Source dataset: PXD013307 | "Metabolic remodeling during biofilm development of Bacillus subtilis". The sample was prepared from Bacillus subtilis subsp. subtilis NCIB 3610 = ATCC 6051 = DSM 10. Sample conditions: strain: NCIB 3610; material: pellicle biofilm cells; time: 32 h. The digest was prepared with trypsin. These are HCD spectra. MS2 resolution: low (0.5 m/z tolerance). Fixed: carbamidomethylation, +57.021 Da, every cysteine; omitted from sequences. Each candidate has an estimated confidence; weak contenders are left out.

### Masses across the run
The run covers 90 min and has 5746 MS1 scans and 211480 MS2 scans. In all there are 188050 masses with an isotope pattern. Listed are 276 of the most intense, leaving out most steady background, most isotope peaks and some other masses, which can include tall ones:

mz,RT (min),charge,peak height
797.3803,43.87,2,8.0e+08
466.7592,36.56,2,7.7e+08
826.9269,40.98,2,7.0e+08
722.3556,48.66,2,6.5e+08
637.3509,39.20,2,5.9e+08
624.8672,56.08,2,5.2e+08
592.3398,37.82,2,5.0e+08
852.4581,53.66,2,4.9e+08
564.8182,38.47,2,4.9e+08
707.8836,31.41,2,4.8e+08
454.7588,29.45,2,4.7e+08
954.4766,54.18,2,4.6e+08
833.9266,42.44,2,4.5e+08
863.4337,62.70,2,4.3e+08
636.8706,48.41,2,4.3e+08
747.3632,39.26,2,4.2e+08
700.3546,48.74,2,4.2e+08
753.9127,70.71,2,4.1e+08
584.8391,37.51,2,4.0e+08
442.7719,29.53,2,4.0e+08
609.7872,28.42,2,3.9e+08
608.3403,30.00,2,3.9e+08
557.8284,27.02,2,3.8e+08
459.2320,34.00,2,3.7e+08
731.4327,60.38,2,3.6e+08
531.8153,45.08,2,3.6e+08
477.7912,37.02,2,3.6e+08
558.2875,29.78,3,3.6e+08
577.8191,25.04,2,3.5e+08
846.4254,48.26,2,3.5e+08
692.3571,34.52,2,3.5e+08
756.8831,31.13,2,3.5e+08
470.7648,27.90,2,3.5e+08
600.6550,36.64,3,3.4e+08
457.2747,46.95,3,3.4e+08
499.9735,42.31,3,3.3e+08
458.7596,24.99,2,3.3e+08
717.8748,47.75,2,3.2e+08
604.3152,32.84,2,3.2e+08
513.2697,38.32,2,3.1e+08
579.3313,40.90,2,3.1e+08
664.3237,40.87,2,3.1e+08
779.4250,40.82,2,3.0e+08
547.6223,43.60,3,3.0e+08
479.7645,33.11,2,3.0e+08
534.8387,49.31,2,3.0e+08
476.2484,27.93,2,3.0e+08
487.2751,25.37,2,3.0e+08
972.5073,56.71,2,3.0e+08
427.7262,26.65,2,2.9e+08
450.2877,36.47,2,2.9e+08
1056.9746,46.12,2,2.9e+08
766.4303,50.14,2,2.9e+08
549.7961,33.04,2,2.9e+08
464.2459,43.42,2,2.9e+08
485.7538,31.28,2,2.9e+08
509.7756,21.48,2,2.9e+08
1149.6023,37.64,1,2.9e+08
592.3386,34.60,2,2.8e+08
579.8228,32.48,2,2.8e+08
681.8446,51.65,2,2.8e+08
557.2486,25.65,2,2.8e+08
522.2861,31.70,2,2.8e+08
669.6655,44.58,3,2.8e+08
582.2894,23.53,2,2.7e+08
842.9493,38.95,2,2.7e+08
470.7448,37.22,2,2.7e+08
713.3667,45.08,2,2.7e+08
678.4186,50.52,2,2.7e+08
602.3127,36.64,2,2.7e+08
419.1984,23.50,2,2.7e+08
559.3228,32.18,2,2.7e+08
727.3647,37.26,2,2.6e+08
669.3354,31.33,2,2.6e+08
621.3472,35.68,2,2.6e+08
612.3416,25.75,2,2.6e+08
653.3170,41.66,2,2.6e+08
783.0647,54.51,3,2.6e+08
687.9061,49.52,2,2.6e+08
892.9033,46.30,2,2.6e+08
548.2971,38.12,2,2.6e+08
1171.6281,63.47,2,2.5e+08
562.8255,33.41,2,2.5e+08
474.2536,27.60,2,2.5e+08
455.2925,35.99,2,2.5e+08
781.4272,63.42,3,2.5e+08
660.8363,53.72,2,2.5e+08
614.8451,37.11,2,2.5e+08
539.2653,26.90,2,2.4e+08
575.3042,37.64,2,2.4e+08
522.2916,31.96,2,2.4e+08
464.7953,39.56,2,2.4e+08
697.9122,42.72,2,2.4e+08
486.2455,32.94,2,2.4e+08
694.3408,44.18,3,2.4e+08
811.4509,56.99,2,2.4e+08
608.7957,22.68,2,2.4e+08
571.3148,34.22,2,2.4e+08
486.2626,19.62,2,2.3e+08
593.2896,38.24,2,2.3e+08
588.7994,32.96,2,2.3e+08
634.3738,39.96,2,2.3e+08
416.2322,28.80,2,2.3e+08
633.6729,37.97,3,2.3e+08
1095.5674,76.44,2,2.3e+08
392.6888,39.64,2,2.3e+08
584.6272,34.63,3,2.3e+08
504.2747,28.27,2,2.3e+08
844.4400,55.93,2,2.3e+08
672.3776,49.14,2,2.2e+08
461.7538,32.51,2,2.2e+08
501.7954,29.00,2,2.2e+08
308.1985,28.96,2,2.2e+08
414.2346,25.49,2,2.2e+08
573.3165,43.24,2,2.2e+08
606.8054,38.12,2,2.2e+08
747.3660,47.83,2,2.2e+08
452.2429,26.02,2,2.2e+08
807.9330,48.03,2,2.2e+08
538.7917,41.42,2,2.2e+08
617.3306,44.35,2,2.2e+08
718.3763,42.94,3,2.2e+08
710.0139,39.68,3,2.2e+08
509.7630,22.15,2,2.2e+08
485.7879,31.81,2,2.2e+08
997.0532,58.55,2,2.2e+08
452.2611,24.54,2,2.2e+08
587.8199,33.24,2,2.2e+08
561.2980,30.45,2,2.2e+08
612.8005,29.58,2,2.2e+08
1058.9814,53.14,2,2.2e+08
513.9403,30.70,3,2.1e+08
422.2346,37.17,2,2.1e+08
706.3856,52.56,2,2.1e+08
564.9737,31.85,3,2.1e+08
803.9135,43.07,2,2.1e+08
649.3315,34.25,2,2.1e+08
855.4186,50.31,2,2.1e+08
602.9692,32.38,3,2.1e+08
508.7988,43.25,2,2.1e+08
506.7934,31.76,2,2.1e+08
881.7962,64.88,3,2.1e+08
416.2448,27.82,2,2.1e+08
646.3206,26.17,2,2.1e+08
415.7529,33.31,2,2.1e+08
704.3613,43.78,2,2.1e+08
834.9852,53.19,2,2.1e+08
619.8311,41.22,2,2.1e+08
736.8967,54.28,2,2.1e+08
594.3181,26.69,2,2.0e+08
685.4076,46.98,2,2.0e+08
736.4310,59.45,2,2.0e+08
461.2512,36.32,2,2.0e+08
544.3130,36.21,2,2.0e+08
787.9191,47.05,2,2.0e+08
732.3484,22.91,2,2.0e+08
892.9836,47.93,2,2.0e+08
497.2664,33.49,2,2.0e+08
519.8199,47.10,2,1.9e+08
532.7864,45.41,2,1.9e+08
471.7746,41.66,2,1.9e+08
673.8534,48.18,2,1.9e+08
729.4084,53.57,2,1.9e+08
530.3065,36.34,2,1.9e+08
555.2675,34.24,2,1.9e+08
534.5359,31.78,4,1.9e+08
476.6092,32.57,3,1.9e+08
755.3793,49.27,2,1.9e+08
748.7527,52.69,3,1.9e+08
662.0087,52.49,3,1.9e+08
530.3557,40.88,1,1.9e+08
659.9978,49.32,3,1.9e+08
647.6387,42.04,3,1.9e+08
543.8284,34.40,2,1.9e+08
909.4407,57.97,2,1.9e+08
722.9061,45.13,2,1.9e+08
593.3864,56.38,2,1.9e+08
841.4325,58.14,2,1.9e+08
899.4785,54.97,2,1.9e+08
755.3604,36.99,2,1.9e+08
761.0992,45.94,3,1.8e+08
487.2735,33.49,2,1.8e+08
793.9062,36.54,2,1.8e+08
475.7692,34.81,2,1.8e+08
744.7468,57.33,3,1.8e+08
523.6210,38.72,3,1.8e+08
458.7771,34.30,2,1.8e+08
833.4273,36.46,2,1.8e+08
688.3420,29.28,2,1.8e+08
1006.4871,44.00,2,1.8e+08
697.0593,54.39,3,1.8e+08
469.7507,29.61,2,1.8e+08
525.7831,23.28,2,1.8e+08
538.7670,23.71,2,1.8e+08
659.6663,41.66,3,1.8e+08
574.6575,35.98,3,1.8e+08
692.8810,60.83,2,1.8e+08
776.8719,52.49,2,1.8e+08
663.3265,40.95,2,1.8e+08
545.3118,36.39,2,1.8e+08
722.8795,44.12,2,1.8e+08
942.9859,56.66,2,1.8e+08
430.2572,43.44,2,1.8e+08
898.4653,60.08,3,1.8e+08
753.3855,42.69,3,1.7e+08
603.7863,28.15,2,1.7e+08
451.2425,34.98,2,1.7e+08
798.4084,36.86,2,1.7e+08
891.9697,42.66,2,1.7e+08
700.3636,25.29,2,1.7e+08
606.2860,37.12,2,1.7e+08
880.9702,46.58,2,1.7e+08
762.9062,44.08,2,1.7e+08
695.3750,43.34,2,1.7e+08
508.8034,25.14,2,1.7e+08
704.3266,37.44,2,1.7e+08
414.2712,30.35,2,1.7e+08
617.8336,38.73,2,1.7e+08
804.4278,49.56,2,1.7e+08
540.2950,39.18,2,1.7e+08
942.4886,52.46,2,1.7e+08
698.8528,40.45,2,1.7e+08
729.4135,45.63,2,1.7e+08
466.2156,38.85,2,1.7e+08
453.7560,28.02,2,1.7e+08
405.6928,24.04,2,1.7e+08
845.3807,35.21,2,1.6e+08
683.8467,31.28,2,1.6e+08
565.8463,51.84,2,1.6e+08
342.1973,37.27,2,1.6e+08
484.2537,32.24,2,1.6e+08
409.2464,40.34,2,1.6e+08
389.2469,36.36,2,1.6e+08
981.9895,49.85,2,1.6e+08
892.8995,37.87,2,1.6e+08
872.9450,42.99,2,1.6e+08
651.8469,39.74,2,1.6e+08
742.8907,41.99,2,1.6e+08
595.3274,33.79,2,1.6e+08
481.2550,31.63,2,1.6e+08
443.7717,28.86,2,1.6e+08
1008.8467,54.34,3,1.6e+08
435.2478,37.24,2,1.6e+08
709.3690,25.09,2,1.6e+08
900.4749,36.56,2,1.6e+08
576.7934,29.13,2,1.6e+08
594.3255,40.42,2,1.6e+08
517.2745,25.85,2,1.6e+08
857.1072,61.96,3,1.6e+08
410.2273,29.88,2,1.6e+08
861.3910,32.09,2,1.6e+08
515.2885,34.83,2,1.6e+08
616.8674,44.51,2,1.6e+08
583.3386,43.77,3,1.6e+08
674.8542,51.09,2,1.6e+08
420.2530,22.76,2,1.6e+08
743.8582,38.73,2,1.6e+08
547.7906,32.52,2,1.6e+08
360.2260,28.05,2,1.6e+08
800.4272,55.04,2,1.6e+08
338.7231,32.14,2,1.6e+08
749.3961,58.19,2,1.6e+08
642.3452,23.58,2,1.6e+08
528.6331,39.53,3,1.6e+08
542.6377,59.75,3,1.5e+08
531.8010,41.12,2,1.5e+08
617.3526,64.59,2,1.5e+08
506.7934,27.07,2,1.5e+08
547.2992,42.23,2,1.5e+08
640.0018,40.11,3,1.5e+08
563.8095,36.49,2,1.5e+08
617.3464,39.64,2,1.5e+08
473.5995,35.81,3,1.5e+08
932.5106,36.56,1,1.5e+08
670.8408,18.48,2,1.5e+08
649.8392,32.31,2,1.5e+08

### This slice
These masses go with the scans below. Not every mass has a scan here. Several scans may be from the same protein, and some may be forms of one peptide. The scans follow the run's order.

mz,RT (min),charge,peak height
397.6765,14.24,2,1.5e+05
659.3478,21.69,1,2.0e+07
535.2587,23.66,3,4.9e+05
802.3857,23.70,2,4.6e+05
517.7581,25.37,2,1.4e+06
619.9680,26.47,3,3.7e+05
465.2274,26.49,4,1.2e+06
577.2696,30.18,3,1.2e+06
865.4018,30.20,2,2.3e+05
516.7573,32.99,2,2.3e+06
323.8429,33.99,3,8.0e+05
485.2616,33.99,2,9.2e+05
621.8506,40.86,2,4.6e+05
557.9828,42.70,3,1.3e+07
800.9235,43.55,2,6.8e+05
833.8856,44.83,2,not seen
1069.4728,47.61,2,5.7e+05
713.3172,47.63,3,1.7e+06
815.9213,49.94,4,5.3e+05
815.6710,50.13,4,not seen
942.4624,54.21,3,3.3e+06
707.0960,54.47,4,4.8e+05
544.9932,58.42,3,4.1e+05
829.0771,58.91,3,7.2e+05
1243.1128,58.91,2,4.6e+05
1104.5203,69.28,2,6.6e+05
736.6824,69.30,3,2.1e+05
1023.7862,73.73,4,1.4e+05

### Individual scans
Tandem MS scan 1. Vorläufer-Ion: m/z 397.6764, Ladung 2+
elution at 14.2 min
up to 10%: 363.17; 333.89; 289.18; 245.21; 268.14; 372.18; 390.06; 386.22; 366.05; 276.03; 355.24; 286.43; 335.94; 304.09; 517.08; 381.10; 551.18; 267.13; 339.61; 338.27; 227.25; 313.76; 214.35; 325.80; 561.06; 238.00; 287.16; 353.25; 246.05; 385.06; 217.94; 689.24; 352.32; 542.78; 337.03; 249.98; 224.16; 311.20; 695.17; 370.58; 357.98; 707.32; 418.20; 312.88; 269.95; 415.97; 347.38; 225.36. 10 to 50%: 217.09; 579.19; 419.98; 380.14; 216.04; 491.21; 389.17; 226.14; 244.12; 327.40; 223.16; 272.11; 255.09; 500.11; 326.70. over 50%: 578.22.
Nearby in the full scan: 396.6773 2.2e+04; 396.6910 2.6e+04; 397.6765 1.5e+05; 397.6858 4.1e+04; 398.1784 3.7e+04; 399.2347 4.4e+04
Matches:
* SESAMNR (prob. 0.98)
From: NAD-dependent malic enzyme 1 (mleA, P54572)
Peak labels:
217.09 b(2)
272.11 y(2)-NH3
276.03 a(3)
289.18 y(2)
304.09 b(3)
491.21 y(4)
578.22 y(5)
579.19 y(5) iso1
689.24 y(6)-H2O
707.32 y(6)

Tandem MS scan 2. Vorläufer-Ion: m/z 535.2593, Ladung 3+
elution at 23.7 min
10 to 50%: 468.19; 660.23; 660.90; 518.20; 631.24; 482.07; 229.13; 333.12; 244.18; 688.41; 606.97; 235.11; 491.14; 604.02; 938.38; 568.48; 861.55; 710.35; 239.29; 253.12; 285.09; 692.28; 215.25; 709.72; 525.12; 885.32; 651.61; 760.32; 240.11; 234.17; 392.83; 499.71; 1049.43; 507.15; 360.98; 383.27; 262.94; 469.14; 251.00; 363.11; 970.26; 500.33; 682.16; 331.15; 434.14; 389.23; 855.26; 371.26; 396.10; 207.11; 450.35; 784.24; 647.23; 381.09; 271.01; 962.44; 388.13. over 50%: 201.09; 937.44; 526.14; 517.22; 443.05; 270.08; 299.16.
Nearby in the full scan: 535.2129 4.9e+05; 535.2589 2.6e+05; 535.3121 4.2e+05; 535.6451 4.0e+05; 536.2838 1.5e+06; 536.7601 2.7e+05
Matches:
* DLYYSTTESSGPKR (prob. 0.99)
From: Protein DltD (dltD, P39578)
Peak labels:
201.09 a(2)
229.13 b(2)
381.09 y(7)^2
383.27 y(3)-NH3
482.07 y(9)^2
525.12 y(10)^2
606.97 y(11)^2
631.24 y(6)
651.61 b(12)^2
688.41 y(12)^2
760.32 y(7)
861.55 y(8)
962.44 y(9)
1049.43 y(10)

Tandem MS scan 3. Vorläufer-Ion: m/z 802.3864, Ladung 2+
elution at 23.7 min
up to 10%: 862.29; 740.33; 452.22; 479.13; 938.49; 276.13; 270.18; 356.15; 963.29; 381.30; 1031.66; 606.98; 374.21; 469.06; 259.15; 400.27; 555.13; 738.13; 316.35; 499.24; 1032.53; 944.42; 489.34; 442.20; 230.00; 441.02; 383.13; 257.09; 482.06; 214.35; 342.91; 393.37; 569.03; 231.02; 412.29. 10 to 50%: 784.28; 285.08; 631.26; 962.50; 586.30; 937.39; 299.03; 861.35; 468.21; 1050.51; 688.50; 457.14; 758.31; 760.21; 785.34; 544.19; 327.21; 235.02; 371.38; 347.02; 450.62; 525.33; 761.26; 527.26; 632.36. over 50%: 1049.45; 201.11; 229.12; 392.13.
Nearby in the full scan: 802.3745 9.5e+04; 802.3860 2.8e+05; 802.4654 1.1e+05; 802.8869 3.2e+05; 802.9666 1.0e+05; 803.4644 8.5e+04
The same neutral mass as scan 2, at another charge and at about the same time. The peaks in common include scan 2's y(6), y(7), y(8), y(9), y(10), y(10)^2, y(11)^2 and y(12)^2.
Matches:
* DLYYSTTESSGPKR (prob. 0.99)
From: Protein DltD (dltD, P39578)
Peak labels:
201.11 a(2)
229.12 b(2)
285.08 y(2)-H2O
374.21 b(3)-H2O
383.13 y(3)-NH3
392.13 b(3)
400.27 y(3)
457.14 y(4)
525.33 y(10)^2
527.26 a(4) or y(5)-NH3
544.19 y(5)
555.13 b(4)
606.98 y(11)^2
631.26 y(6)
632.36 y(6) iso1
688.50 y(12)^2
760.21 y(7)
761.26 y(7) iso1
861.35 y(8)
862.29 y(8) iso1
944.42 y(9)-H2O
962.50 y(9)
1049.45 y(10)
1050.51 y(10) iso1

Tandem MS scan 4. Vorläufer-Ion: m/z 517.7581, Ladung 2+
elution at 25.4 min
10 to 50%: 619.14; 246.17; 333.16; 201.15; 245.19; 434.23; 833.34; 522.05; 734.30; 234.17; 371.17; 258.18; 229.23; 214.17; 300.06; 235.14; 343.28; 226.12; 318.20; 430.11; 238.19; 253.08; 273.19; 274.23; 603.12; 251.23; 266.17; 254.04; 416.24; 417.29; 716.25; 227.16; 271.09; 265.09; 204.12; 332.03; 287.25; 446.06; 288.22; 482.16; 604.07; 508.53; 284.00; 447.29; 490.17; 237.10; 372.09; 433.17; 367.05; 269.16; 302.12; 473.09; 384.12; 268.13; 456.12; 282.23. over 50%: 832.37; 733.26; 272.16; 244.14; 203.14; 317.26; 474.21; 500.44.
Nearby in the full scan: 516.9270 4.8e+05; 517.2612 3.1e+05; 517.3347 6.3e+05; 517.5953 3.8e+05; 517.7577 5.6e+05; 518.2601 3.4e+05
Matches:
* AMVNGQTWK (prob. 0.99)
From: Protein DltD (dltD, P39578)
Peak labels:
203.14 b(2)
284.00 b(3)-H2O
302.12 b(3)
333.16 y(2)
434.23 y(3)
456.12 b(5)-NH3
473.09 b(5)
482.16 y(8)^2
619.14 y(5)
716.25 y(6)-NH3
733.26 y(6)
734.30 y(6) iso1
832.37 y(7)
833.34 y(7) iso1

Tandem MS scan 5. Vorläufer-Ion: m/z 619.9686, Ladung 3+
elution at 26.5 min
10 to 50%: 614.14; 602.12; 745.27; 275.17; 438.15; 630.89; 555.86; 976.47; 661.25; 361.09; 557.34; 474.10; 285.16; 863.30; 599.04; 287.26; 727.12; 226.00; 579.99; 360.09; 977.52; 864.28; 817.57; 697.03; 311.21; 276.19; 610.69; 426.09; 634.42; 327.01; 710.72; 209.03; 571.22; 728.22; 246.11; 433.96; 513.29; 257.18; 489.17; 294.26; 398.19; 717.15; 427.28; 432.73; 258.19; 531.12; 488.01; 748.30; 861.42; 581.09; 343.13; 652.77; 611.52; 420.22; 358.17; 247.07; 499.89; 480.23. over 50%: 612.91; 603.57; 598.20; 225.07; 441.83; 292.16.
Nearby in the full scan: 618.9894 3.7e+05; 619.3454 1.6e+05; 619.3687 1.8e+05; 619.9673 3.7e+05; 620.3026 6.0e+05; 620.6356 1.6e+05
Matches:
* HSGSNDFHIDNPVYKK (prob. 0.99)
From: Protein DltD (dltD, P39578)
Peak labels:
225.07 b(2)
257.18 y(2)-H2O
275.17 y(2)
420.22 y(3)-H2O
432.73 b(8)-H2O^2 or y(7)^2
438.15 y(3)
441.83 b(8)^2
489.17 b(9)-H2O^2 or y(8)^2
555.86 b(10)^2
557.34 y(9)^2
598.20 b(6)
599.04 b(6) iso1
612.91 b(11)^2
630.89 y(10)^2
634.42 y(5)
661.25 b(12)^2
710.72 b(13)^2
745.27 b(7)
748.30 y(6)
817.57 y(14)^2
863.30 y(7)
864.28 y(7) iso1
976.47 y(8)
977.52 y(8) iso1

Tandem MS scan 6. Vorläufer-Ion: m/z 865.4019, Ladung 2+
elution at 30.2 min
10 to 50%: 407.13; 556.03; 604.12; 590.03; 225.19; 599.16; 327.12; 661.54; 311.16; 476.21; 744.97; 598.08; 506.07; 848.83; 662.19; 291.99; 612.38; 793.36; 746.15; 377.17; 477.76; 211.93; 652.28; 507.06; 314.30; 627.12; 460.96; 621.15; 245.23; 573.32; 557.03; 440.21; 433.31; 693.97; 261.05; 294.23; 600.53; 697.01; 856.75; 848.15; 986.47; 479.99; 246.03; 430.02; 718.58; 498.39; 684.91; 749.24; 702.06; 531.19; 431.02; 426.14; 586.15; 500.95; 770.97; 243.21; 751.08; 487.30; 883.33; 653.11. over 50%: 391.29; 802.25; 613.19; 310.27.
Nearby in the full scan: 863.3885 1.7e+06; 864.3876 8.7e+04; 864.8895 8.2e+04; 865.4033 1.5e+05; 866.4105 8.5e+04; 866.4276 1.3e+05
Compared with scan 5, the neutral mass is about 128.09 Da lighter. Recurring here: scan 5's b(2), b(6), b(10)^2 and b(12)^2. Moved by the same mass: scan 5's y(3) to 310.27 (y(2) here).
Matches:
* HSGSNDFHIDNPVYK (prob. 0.98)
From: Protein DltD (dltD, P39578)
Peak labels:
225.19 b(2)
310.27 y(2)
391.29 y(3)-H2O
556.03 b(10)^2
598.08 b(6)
661.54 b(12)^2

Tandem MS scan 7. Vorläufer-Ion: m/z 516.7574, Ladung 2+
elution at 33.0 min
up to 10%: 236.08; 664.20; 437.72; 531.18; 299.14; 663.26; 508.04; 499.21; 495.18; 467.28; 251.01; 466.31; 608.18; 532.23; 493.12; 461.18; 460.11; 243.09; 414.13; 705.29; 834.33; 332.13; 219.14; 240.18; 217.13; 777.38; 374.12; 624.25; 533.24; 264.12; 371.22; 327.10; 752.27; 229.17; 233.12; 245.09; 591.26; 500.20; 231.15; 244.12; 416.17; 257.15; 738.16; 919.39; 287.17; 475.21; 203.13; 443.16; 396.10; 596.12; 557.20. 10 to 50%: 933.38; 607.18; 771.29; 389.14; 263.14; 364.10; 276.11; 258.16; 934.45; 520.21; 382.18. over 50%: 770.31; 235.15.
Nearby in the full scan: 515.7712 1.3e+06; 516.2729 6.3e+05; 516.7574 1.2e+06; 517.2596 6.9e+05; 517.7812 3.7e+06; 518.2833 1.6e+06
Matches:
* VYYSMLEK (prob. 0.99)
From: Protein DltD (dltD, P39578)
Peak labels:
235.15 a(2)
245.09 b(2)-H2O
258.16 y(2)-H2O
263.14 b(2)
276.11 y(2)
371.22 y(3)-H2O
389.14 y(3)
495.18 b(4)-H2O
520.21 y(4)
607.18 y(5)
608.18 y(5) iso1
752.27 y(6)-H2O
770.31 y(6)
771.29 y(6) iso1
933.38 y(7)
934.45 y(7) iso1

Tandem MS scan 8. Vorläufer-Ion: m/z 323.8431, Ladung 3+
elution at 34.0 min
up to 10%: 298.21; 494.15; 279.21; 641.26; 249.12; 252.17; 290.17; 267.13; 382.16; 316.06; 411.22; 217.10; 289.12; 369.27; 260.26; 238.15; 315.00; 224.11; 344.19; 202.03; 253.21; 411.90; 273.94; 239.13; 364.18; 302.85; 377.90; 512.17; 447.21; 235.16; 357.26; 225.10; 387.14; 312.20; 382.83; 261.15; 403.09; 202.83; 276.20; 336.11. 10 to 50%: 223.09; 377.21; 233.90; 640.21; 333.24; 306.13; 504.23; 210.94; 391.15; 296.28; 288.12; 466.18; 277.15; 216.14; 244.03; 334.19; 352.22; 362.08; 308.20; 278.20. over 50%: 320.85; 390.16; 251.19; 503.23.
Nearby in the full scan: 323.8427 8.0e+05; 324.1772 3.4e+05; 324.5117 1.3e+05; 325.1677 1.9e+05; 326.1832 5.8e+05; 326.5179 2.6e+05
Matches:
* DTIHIGWK (prob. 0.99)
From: Protein DltD (dltD, P39578)
Peak labels:
320.85 y(5)^2
333.24 y(2)
377.21 y(6)^2
390.16 y(3)
391.15 y(3) iso1
503.23 y(4)
504.23 y(4) iso1
640.21 y(5)
641.26 y(5) iso1

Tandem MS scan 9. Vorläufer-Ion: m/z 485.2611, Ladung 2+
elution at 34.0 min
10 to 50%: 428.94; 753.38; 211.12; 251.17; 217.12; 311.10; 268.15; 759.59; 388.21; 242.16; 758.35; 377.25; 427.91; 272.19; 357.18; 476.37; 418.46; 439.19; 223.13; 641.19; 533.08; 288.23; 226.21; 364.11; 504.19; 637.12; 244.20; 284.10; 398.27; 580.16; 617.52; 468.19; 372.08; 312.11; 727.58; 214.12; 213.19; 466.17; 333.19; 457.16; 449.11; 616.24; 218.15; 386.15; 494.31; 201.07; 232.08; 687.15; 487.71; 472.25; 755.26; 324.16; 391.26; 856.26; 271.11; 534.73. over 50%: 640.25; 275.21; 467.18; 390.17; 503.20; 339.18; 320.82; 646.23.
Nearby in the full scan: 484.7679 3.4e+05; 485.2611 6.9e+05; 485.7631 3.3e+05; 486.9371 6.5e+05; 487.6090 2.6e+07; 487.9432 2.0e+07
The same neutral mass as scan 8, at another charge and at about the same time. The peaks in common include that scan's y(2), y(3), y(4), y(5), y(5)^2 and y(6)^2.
Matches:
* DTIHIGWK (prob. 0.99)
From: Protein DltD (dltD, P39578)
Peak labels:
217.12 b(2)
320.82 y(5)^2
333.19 y(2)
377.25 y(6)^2
390.17 y(3)
391.26 y(3) iso1
427.91 y(7)^2
439.19 a(4)
449.11 b(4)-H2O
467.18 b(4)
468.19 b(4) iso1
476.37 p-H2O^2
503.20 y(4)
504.19 y(4) iso1
640.25 y(5)
641.19 y(5) iso1
753.38 y(6)

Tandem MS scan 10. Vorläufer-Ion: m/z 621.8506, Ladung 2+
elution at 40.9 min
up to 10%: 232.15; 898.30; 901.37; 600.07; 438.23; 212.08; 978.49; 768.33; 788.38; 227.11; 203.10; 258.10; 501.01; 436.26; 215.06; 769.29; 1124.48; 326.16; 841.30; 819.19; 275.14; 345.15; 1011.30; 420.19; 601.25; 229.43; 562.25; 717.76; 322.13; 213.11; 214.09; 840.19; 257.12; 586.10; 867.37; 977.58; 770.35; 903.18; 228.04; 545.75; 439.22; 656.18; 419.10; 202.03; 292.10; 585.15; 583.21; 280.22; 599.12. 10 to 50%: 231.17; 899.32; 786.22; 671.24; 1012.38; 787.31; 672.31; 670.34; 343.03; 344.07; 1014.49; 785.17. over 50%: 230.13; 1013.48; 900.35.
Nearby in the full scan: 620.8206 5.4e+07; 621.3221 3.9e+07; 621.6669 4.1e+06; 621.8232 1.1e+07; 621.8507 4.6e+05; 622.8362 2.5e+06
Matches:
* MPIRSLAELGR (prob. 0.45)
From: NAD-dependent malic enzyme 1 (mleA, P54572), if the peptide is right
Peak labels:
215.06 y(2)-NH3
585.15 b(5)
670.34 a(6)
898.30 b(8)

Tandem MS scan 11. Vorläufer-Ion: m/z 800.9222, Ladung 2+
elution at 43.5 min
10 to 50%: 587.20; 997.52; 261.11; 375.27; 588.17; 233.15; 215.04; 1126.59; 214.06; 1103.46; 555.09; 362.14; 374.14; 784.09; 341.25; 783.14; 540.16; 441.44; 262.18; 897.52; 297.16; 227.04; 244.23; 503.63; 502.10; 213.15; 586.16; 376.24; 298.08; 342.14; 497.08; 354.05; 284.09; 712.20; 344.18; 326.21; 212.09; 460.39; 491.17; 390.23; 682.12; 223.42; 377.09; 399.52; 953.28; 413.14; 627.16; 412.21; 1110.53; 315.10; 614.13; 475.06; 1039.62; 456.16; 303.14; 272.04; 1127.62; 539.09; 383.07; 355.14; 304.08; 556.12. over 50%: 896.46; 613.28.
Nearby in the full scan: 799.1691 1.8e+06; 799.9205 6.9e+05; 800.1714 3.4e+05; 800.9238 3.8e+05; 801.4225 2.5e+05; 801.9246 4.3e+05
Matches:
* TLM(ox)IETPSVPGNLGR (prob. 0.99)
From: NAD-dependent malic enzyme 1 (mleA, P54572)
Peak labels:
214.06 y(2)-H2O
215.04 b(2)
344.18 b(3)-H2O
362.14 b(3)
613.28 y(6)
614.13 y(6) iso1
896.46 y(9)
897.52 y(9) iso1
997.52 y(10)
1126.59 y(11)
1127.62 y(11) iso1

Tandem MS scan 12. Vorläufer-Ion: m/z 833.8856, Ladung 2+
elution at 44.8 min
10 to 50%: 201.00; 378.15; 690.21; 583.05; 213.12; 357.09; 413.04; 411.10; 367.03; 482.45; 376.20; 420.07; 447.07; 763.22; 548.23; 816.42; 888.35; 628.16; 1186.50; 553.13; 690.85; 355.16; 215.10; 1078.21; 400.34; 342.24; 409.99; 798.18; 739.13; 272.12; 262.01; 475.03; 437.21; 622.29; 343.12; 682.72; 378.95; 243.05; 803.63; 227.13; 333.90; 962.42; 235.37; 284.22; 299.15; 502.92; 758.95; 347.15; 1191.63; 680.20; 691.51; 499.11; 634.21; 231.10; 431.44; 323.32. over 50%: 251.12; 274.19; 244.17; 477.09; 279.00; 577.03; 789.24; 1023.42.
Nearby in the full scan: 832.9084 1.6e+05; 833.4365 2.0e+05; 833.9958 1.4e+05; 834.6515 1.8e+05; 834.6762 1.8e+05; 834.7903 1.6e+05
Matches:
* MFMAYGVNAVYGTDK (prob. 0.99)
From: NAD-dependent malic enzyme 1 (mleA, P54572)
Peak labels:
251.12 a(2)
262.01 y(2)
279.00 b(2)
409.99 b(3)
420.07 y(4)
583.05 y(5)
1023.42 y(10)
1186.50 y(11)

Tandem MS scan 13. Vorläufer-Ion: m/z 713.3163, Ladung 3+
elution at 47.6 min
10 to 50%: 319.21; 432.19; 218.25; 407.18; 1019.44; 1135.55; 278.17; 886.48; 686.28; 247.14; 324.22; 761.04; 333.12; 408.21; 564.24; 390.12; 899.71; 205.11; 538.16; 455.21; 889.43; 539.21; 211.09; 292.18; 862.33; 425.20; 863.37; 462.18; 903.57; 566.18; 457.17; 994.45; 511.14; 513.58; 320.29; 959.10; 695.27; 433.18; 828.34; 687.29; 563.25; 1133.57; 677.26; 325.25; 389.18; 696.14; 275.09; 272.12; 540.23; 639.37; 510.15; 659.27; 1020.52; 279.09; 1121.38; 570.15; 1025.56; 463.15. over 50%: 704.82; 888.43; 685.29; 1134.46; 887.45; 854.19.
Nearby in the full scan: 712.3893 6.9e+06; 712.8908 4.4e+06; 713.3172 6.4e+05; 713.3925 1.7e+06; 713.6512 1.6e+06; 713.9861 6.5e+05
Matches:
* GFQVADFSGHEYDPYFMK (prob. 0.90)
From: Protein DltD (dltD, P39578)
Peak labels:
205.11 b(2)
278.17 y(2)
333.12 b(3)
407.18 y(3)-H2O
425.20 y(3)
432.19 b(4)
455.21 b(9)^2
685.29 y(5)
686.28 y(5) iso1
761.04 y(12)^2
854.19 y(14)^2
903.57 y(15)^2

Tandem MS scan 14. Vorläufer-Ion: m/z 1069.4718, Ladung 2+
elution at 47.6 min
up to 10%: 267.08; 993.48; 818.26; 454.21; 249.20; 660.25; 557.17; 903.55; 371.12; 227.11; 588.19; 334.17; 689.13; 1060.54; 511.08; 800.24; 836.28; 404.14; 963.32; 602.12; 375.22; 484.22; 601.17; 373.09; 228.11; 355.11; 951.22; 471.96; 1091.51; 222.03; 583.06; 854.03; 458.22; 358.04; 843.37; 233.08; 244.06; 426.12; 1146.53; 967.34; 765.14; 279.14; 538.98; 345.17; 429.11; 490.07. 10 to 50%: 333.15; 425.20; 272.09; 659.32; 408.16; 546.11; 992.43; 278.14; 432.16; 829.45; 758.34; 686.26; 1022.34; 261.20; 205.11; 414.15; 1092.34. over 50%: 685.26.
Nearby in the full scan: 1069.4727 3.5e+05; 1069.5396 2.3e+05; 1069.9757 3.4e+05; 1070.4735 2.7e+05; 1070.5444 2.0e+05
Same neutral mass as scan 13, in a different charge state and at about the same time. The peaks in common include scan 13's b(2), b(3), b(4), y(2), y(3), y(5), y(14)^2 and y(15)^2.
Matches:
* GFQVADFSGHEYDPYFMK (prob. 0.99)
From: Protein DltD (dltD, P39578)
Peak labels:
205.11 b(2)
261.20 y(2)-NH3
278.14 y(2)
333.15 b(3)
404.14 a(4)
408.16 y(3)-NH3
414.15 b(4)-H2O
425.20 y(3)
426.12 y(3) iso1
432.16 b(4)
588.19 y(4)
601.17 b(6)-NH3
685.26 y(5)
686.26 y(5) iso1
800.24 y(6)
818.26 y(13)^2
854.03 y(14)^2
903.55 y(15)^2
963.32 y(7)
1060.54 p-H2O^2
1092.34 y(8)

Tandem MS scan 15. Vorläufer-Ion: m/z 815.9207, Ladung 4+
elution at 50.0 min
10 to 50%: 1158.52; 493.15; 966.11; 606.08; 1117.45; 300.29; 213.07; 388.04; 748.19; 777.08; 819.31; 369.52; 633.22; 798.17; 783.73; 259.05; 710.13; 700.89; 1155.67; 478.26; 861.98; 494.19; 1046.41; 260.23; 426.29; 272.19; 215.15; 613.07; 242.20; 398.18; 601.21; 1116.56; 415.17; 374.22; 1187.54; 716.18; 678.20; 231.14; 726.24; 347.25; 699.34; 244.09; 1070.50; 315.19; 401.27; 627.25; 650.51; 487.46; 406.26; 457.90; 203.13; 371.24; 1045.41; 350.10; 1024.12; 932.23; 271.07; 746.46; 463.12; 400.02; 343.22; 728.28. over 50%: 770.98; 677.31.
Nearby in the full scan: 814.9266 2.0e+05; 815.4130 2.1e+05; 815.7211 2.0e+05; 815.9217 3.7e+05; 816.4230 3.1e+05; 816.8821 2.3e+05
Matches:
* LKEELNIPVMHDDQHGTAVVTLAAAISACR picked at isotope +1 (prob. 0.65)
* LKEELN(deam)IPVMHDDQHGTAVVTLAAAISACR (prob. 0.25)
Either deamidation, or the instrument picked a heavier isotope.
From: NAD-dependent malic enzyme 1 (mleA, P54572)
Peak labels, taking the likeliest candidate:
242.20 b(2)
343.22 a(3)
371.24 b(3)
388.04 y(3)-H2O
406.26 y(3)
493.15 y(4)
606.08 y(5)
677.31 y(6)
678.20 y(6) iso1
748.19 y(7)
819.31 y(8)
932.23 y(9)
1155.67 b(21)-H2O^2

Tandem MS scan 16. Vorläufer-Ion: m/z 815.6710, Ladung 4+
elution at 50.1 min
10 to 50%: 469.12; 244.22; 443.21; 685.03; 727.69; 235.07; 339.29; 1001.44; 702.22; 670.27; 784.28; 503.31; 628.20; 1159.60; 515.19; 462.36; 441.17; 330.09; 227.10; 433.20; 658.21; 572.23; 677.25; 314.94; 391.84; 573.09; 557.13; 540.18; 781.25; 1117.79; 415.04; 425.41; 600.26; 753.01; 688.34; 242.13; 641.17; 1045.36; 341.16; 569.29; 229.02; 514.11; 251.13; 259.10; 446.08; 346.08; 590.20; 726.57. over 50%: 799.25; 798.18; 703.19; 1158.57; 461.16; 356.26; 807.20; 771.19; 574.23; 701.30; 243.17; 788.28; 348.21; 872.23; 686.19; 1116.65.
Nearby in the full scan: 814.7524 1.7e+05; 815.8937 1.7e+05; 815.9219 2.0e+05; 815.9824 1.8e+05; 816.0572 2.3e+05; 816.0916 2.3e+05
Matches: not identified

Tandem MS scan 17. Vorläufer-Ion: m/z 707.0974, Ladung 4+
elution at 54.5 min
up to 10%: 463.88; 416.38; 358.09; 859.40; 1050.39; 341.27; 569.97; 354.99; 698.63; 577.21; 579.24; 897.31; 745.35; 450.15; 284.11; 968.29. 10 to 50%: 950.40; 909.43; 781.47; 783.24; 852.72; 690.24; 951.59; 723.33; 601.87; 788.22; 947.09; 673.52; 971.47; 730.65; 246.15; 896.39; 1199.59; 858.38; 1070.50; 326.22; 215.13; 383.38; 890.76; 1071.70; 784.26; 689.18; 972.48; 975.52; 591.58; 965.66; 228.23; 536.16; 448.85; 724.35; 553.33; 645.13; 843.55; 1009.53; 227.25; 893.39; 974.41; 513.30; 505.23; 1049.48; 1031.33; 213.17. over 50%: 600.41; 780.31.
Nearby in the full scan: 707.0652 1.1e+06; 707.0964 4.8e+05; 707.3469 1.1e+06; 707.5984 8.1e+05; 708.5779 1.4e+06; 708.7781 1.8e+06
Matches:
* HISPGFSGILLEDIGSPHCFEIEDR (prob. 0.99)
From: NAD-dependent malic enzyme 1 (mleA, P54572)
Peak labels:
448.85 b(9)^2
505.23 b(10)^2
600.41 y(15)-H2O^3
601.87 y(9)^2
730.65 y(12)^2
783.24 b(8)
784.26 b(8) iso1
788.22 y(13)^2
896.39 b(9)
897.31 b(9) iso1
950.40 y(7)-H2O
951.59 y(7)-H2O iso1
965.66 y(16)^2
968.29 y(7)
1009.53 b(10) or b(19)^2

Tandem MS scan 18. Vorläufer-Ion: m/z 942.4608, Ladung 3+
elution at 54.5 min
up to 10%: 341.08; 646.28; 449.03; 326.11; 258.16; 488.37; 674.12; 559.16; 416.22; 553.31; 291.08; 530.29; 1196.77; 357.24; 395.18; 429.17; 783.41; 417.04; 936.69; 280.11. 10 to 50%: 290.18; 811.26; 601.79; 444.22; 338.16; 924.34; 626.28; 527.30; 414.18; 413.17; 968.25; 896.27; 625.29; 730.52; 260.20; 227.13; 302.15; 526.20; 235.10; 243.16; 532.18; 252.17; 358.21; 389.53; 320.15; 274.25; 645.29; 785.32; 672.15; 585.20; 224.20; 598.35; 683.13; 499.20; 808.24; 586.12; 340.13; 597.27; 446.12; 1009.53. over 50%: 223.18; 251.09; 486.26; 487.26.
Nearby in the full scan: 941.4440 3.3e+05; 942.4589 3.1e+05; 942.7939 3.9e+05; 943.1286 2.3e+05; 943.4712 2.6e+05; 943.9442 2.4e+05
Same neutral mass as scan 17, in a different charge state and at about the same time. The peaks in common include scan 17's b(8), b(9), y(7), y(9)^2 and y(12)^2.
Matches:
* HISPGFSGILLEDIGSPHCFEIEDR (prob. 0.99)
From: NAD-dependent malic enzyme 1 (mleA, P54572)
Peak labels:
223.18 a(2)
251.09 b(2)
290.18 y(2)
320.15 b(3)-H2O or b(6)^2
338.16 b(3)
532.18 y(4)
601.79 y(9)^2
626.28 b(12)^2
645.29 y(10)^2
730.52 y(12)^2
783.41 b(8)
808.24 y(6)
896.27 b(9)
936.69 p-H2O^3
968.25 y(7)
1009.53 b(10) or b(19)^2

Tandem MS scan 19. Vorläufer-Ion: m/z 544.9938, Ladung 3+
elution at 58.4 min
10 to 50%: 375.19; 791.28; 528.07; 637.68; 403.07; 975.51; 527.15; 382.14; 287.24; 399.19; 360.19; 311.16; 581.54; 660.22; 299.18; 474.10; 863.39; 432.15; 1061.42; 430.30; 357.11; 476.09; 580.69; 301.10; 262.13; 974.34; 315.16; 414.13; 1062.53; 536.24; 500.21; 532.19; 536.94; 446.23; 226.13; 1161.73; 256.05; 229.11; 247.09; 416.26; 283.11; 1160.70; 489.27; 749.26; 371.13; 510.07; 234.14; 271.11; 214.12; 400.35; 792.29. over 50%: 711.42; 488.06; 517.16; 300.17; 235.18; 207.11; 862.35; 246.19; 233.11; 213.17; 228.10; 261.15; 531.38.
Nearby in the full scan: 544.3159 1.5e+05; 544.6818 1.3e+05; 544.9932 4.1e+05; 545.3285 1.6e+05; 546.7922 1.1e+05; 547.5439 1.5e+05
Matches:
* IVFIVSPQWFIKR (prob. 0.99)
From: Protein DltD (dltD, P39578)
Peak labels:
213.17 b(2)
360.19 b(3)
375.19 y(5)^2
416.26 y(3)
488.06 y(7)^2
531.38 y(8)^2
536.24 b(9)^2
580.69 y(9)^2
637.68 y(10)^2
749.26 y(5)
1061.42 y(8)
1062.53 y(8) iso1
1160.70 y(9)

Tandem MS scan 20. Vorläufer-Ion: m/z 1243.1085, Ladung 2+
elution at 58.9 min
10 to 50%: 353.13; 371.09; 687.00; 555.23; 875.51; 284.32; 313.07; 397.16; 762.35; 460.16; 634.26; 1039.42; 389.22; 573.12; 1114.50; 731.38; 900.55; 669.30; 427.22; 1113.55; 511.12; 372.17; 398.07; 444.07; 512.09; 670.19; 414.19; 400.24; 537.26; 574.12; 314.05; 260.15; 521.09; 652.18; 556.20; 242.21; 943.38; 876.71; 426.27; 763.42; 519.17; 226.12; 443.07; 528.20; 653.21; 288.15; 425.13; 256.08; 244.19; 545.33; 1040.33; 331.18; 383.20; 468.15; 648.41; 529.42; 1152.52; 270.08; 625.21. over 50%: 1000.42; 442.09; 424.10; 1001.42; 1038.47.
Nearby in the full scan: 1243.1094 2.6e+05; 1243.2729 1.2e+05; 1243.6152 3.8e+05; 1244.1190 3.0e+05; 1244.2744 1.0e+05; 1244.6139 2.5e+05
Matches:
* ESATALNPSMFQGLYLQDQMLK (prob. 0.99)
From: Protein DltD (dltD, P39578)
Peak labels:
242.21 y(2)-H2O
260.15 y(2) or a(3)
270.08 b(3)-H2O
288.15 b(3)
371.09 b(4)-H2O
389.22 b(4)
442.09 b(5)-H2O
443.07 b(5)-H2O iso1
460.16 b(5)
519.17 y(4)
545.33 a(6)
555.23 b(6)-H2O
573.12 b(6)
634.26 y(5)
669.30 b(7)-H2O
687.00 b(7)
762.35 y(6)
763.42 y(6) iso1
875.51 y(7)
876.71 y(7) iso1
1038.47 y(8)
1039.42 y(8) iso1

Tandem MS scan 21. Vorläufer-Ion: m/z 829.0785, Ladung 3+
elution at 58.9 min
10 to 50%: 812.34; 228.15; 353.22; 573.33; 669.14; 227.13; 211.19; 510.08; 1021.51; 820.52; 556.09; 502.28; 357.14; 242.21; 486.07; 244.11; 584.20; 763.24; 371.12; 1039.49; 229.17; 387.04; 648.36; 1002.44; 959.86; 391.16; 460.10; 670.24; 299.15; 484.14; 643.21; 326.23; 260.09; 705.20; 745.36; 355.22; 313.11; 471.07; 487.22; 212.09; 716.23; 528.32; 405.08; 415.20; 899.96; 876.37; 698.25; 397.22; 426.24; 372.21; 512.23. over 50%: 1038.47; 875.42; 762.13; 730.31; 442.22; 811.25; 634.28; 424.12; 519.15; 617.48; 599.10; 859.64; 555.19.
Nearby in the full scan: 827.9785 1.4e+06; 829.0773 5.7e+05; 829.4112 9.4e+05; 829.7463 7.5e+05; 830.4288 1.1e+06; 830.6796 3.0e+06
Same neutral mass as scan 20, at another charge and at about the same time. Recurring here: that scan's b(5), b(6), y(4), y(5), y(7) and y(8).
Matches:
* ESATALNPSMFQGLYLQDQMLK (prob. 0.99)
From: Protein DltD (dltD, P39578)
Peak labels:
260.09 y(2) or a(3)
391.16 y(3)
460.10 b(5)
519.15 y(4)
573.33 b(6)
634.28 y(5)
875.42 y(7)
876.37 y(7) iso1
899.96 y(15)^2
1002.44 b(10)
1038.47 y(8)
1039.49 y(8) iso1

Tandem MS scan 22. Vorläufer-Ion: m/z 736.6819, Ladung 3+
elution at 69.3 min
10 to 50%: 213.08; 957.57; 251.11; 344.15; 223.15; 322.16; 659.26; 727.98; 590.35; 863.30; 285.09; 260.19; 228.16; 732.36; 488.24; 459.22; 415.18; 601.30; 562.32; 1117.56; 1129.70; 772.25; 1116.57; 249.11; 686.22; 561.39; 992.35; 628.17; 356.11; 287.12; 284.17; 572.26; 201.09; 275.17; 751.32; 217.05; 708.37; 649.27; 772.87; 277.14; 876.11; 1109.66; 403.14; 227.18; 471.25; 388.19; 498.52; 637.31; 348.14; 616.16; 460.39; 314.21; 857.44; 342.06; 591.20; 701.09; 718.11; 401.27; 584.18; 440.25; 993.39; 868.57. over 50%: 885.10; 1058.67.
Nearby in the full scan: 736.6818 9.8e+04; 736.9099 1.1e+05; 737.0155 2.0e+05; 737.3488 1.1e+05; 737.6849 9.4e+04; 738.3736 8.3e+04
Matches:
* SYAVSPEYGDFEMMLDILK (prob. 0.99)
From: Protein DltD (dltD, P39578)
Peak labels:
223.15 a(2)
251.11 b(2)
260.19 y(2)
322.16 b(3)
403.14 b(4)-H2O
471.25 y(4)-NH3
488.24 y(4)
601.30 y(5)
732.36 y(6)
863.30 y(7)
992.35 y(8)
993.39 y(8) iso1

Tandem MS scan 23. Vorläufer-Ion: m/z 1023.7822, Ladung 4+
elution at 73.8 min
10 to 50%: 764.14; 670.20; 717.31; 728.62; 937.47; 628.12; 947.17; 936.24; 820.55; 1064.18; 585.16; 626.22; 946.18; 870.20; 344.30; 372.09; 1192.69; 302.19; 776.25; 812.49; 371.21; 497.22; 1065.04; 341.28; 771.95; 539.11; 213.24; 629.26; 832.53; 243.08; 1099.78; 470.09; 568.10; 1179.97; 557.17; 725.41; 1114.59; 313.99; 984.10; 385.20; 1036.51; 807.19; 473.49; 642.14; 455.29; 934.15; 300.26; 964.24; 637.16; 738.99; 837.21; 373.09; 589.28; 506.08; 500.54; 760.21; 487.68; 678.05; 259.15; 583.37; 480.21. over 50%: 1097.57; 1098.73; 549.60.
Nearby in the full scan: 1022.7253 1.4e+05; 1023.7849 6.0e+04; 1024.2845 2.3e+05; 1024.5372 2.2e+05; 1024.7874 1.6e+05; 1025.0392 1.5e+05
Matches:
* LEQYGGQAVSSIEELMETCDIVIATTGVPGLIKPAFVR (prob. 0.90)
From: NAD-dependent malic enzyme 1 (mleA, P54572)
Peak labels:
243.08 b(2)
371.21 b(3)
589.28 y(5)
678.05 y(13)^2
717.31 y(6)
728.62 y(14)^2
764.14 y(15)^2
776.25 b(7)
820.55 y(16)^2
870.20 y(17)^2
984.10 y(19)^2
1064.18 y(20)^2
1097.57 y(10)
1098.73 y(10) iso1
1114.59 y(21)^2

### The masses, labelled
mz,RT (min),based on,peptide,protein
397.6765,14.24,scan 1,SESAMNR,mleA
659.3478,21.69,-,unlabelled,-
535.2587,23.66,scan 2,DLYYSTTESSGPKR,dltD
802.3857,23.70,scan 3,DLYYSTTESSGPKR,dltD
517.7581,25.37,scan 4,AMVNGQTWK,dltD
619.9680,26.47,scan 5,HSGSNDFHIDNPVYKK,dltD
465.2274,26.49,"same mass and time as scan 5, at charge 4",HSGSNDFHIDNPVYKK,dltD
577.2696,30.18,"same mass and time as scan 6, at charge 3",HSGSNDFHIDNPVYK,dltD
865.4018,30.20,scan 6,HSGSNDFHIDNPVYK,dltD
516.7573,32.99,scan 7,VYYSMLEK,dltD
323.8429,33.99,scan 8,DTIHIGWK,dltD
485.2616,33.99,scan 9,DTIHIGWK,dltD
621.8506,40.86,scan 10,MPIRSLAELGR (only a guess),"mleA, if the peptide is right"
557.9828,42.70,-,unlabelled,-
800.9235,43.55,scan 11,TLM(ox)IETPSVPGNLGR,mleA
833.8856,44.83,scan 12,MFMAYGVNAVYGTDK,mleA
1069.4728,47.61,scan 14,GFQVADFSGHEYDPYFMK,dltD
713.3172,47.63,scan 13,GFQVADFSGHEYDPYFMK,dltD
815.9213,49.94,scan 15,LKEELNIPVMHDDQHGTAVVTLAAAISACR picked at isotope +1 (uncertain),mleA
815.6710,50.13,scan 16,unlabelled,-
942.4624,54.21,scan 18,HISPGFSGILLEDIGSPHCFEIEDR,mleA
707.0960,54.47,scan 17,HISPGFSGILLEDIGSPHCFEIEDR,mleA
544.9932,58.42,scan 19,IVFIVSPQWFIKR,dltD
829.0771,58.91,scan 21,ESATALNPSMFQGLYLQDQMLK,dltD
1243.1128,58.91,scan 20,ESATALNPSMFQGLYLQDQMLK,dltD
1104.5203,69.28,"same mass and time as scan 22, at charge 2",SYAVSPEYGDFEMMLDILK,dltD
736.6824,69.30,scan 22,SYAVSPEYGDFEMMLDILK,dltD
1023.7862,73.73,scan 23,LEQYGGQAVSSIEELMETCDIVIATTGVPGLIKPAFVR,mleA

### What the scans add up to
- Scans 1, 11, 12, 15, 17, 18 and 23: 6 peptides of NAD-dependent malic enzyme 1 (mleA, P54572). These scans cover residues 9-23, 198-252 and 278-337 of its 439 residues. Scan 10 may belong here too.
- Scans 2, 3, 4, 5, 6, 7, 8, 9, 13, 14, 19, 20, 21 and 22: 10 peptides of Protein DltD (dltD, P39578). These scans cover residues 38-59, 122-134, 189-197, 207-214, 216-229, 254-269, 285-303 and 346-371 of its 392 residues.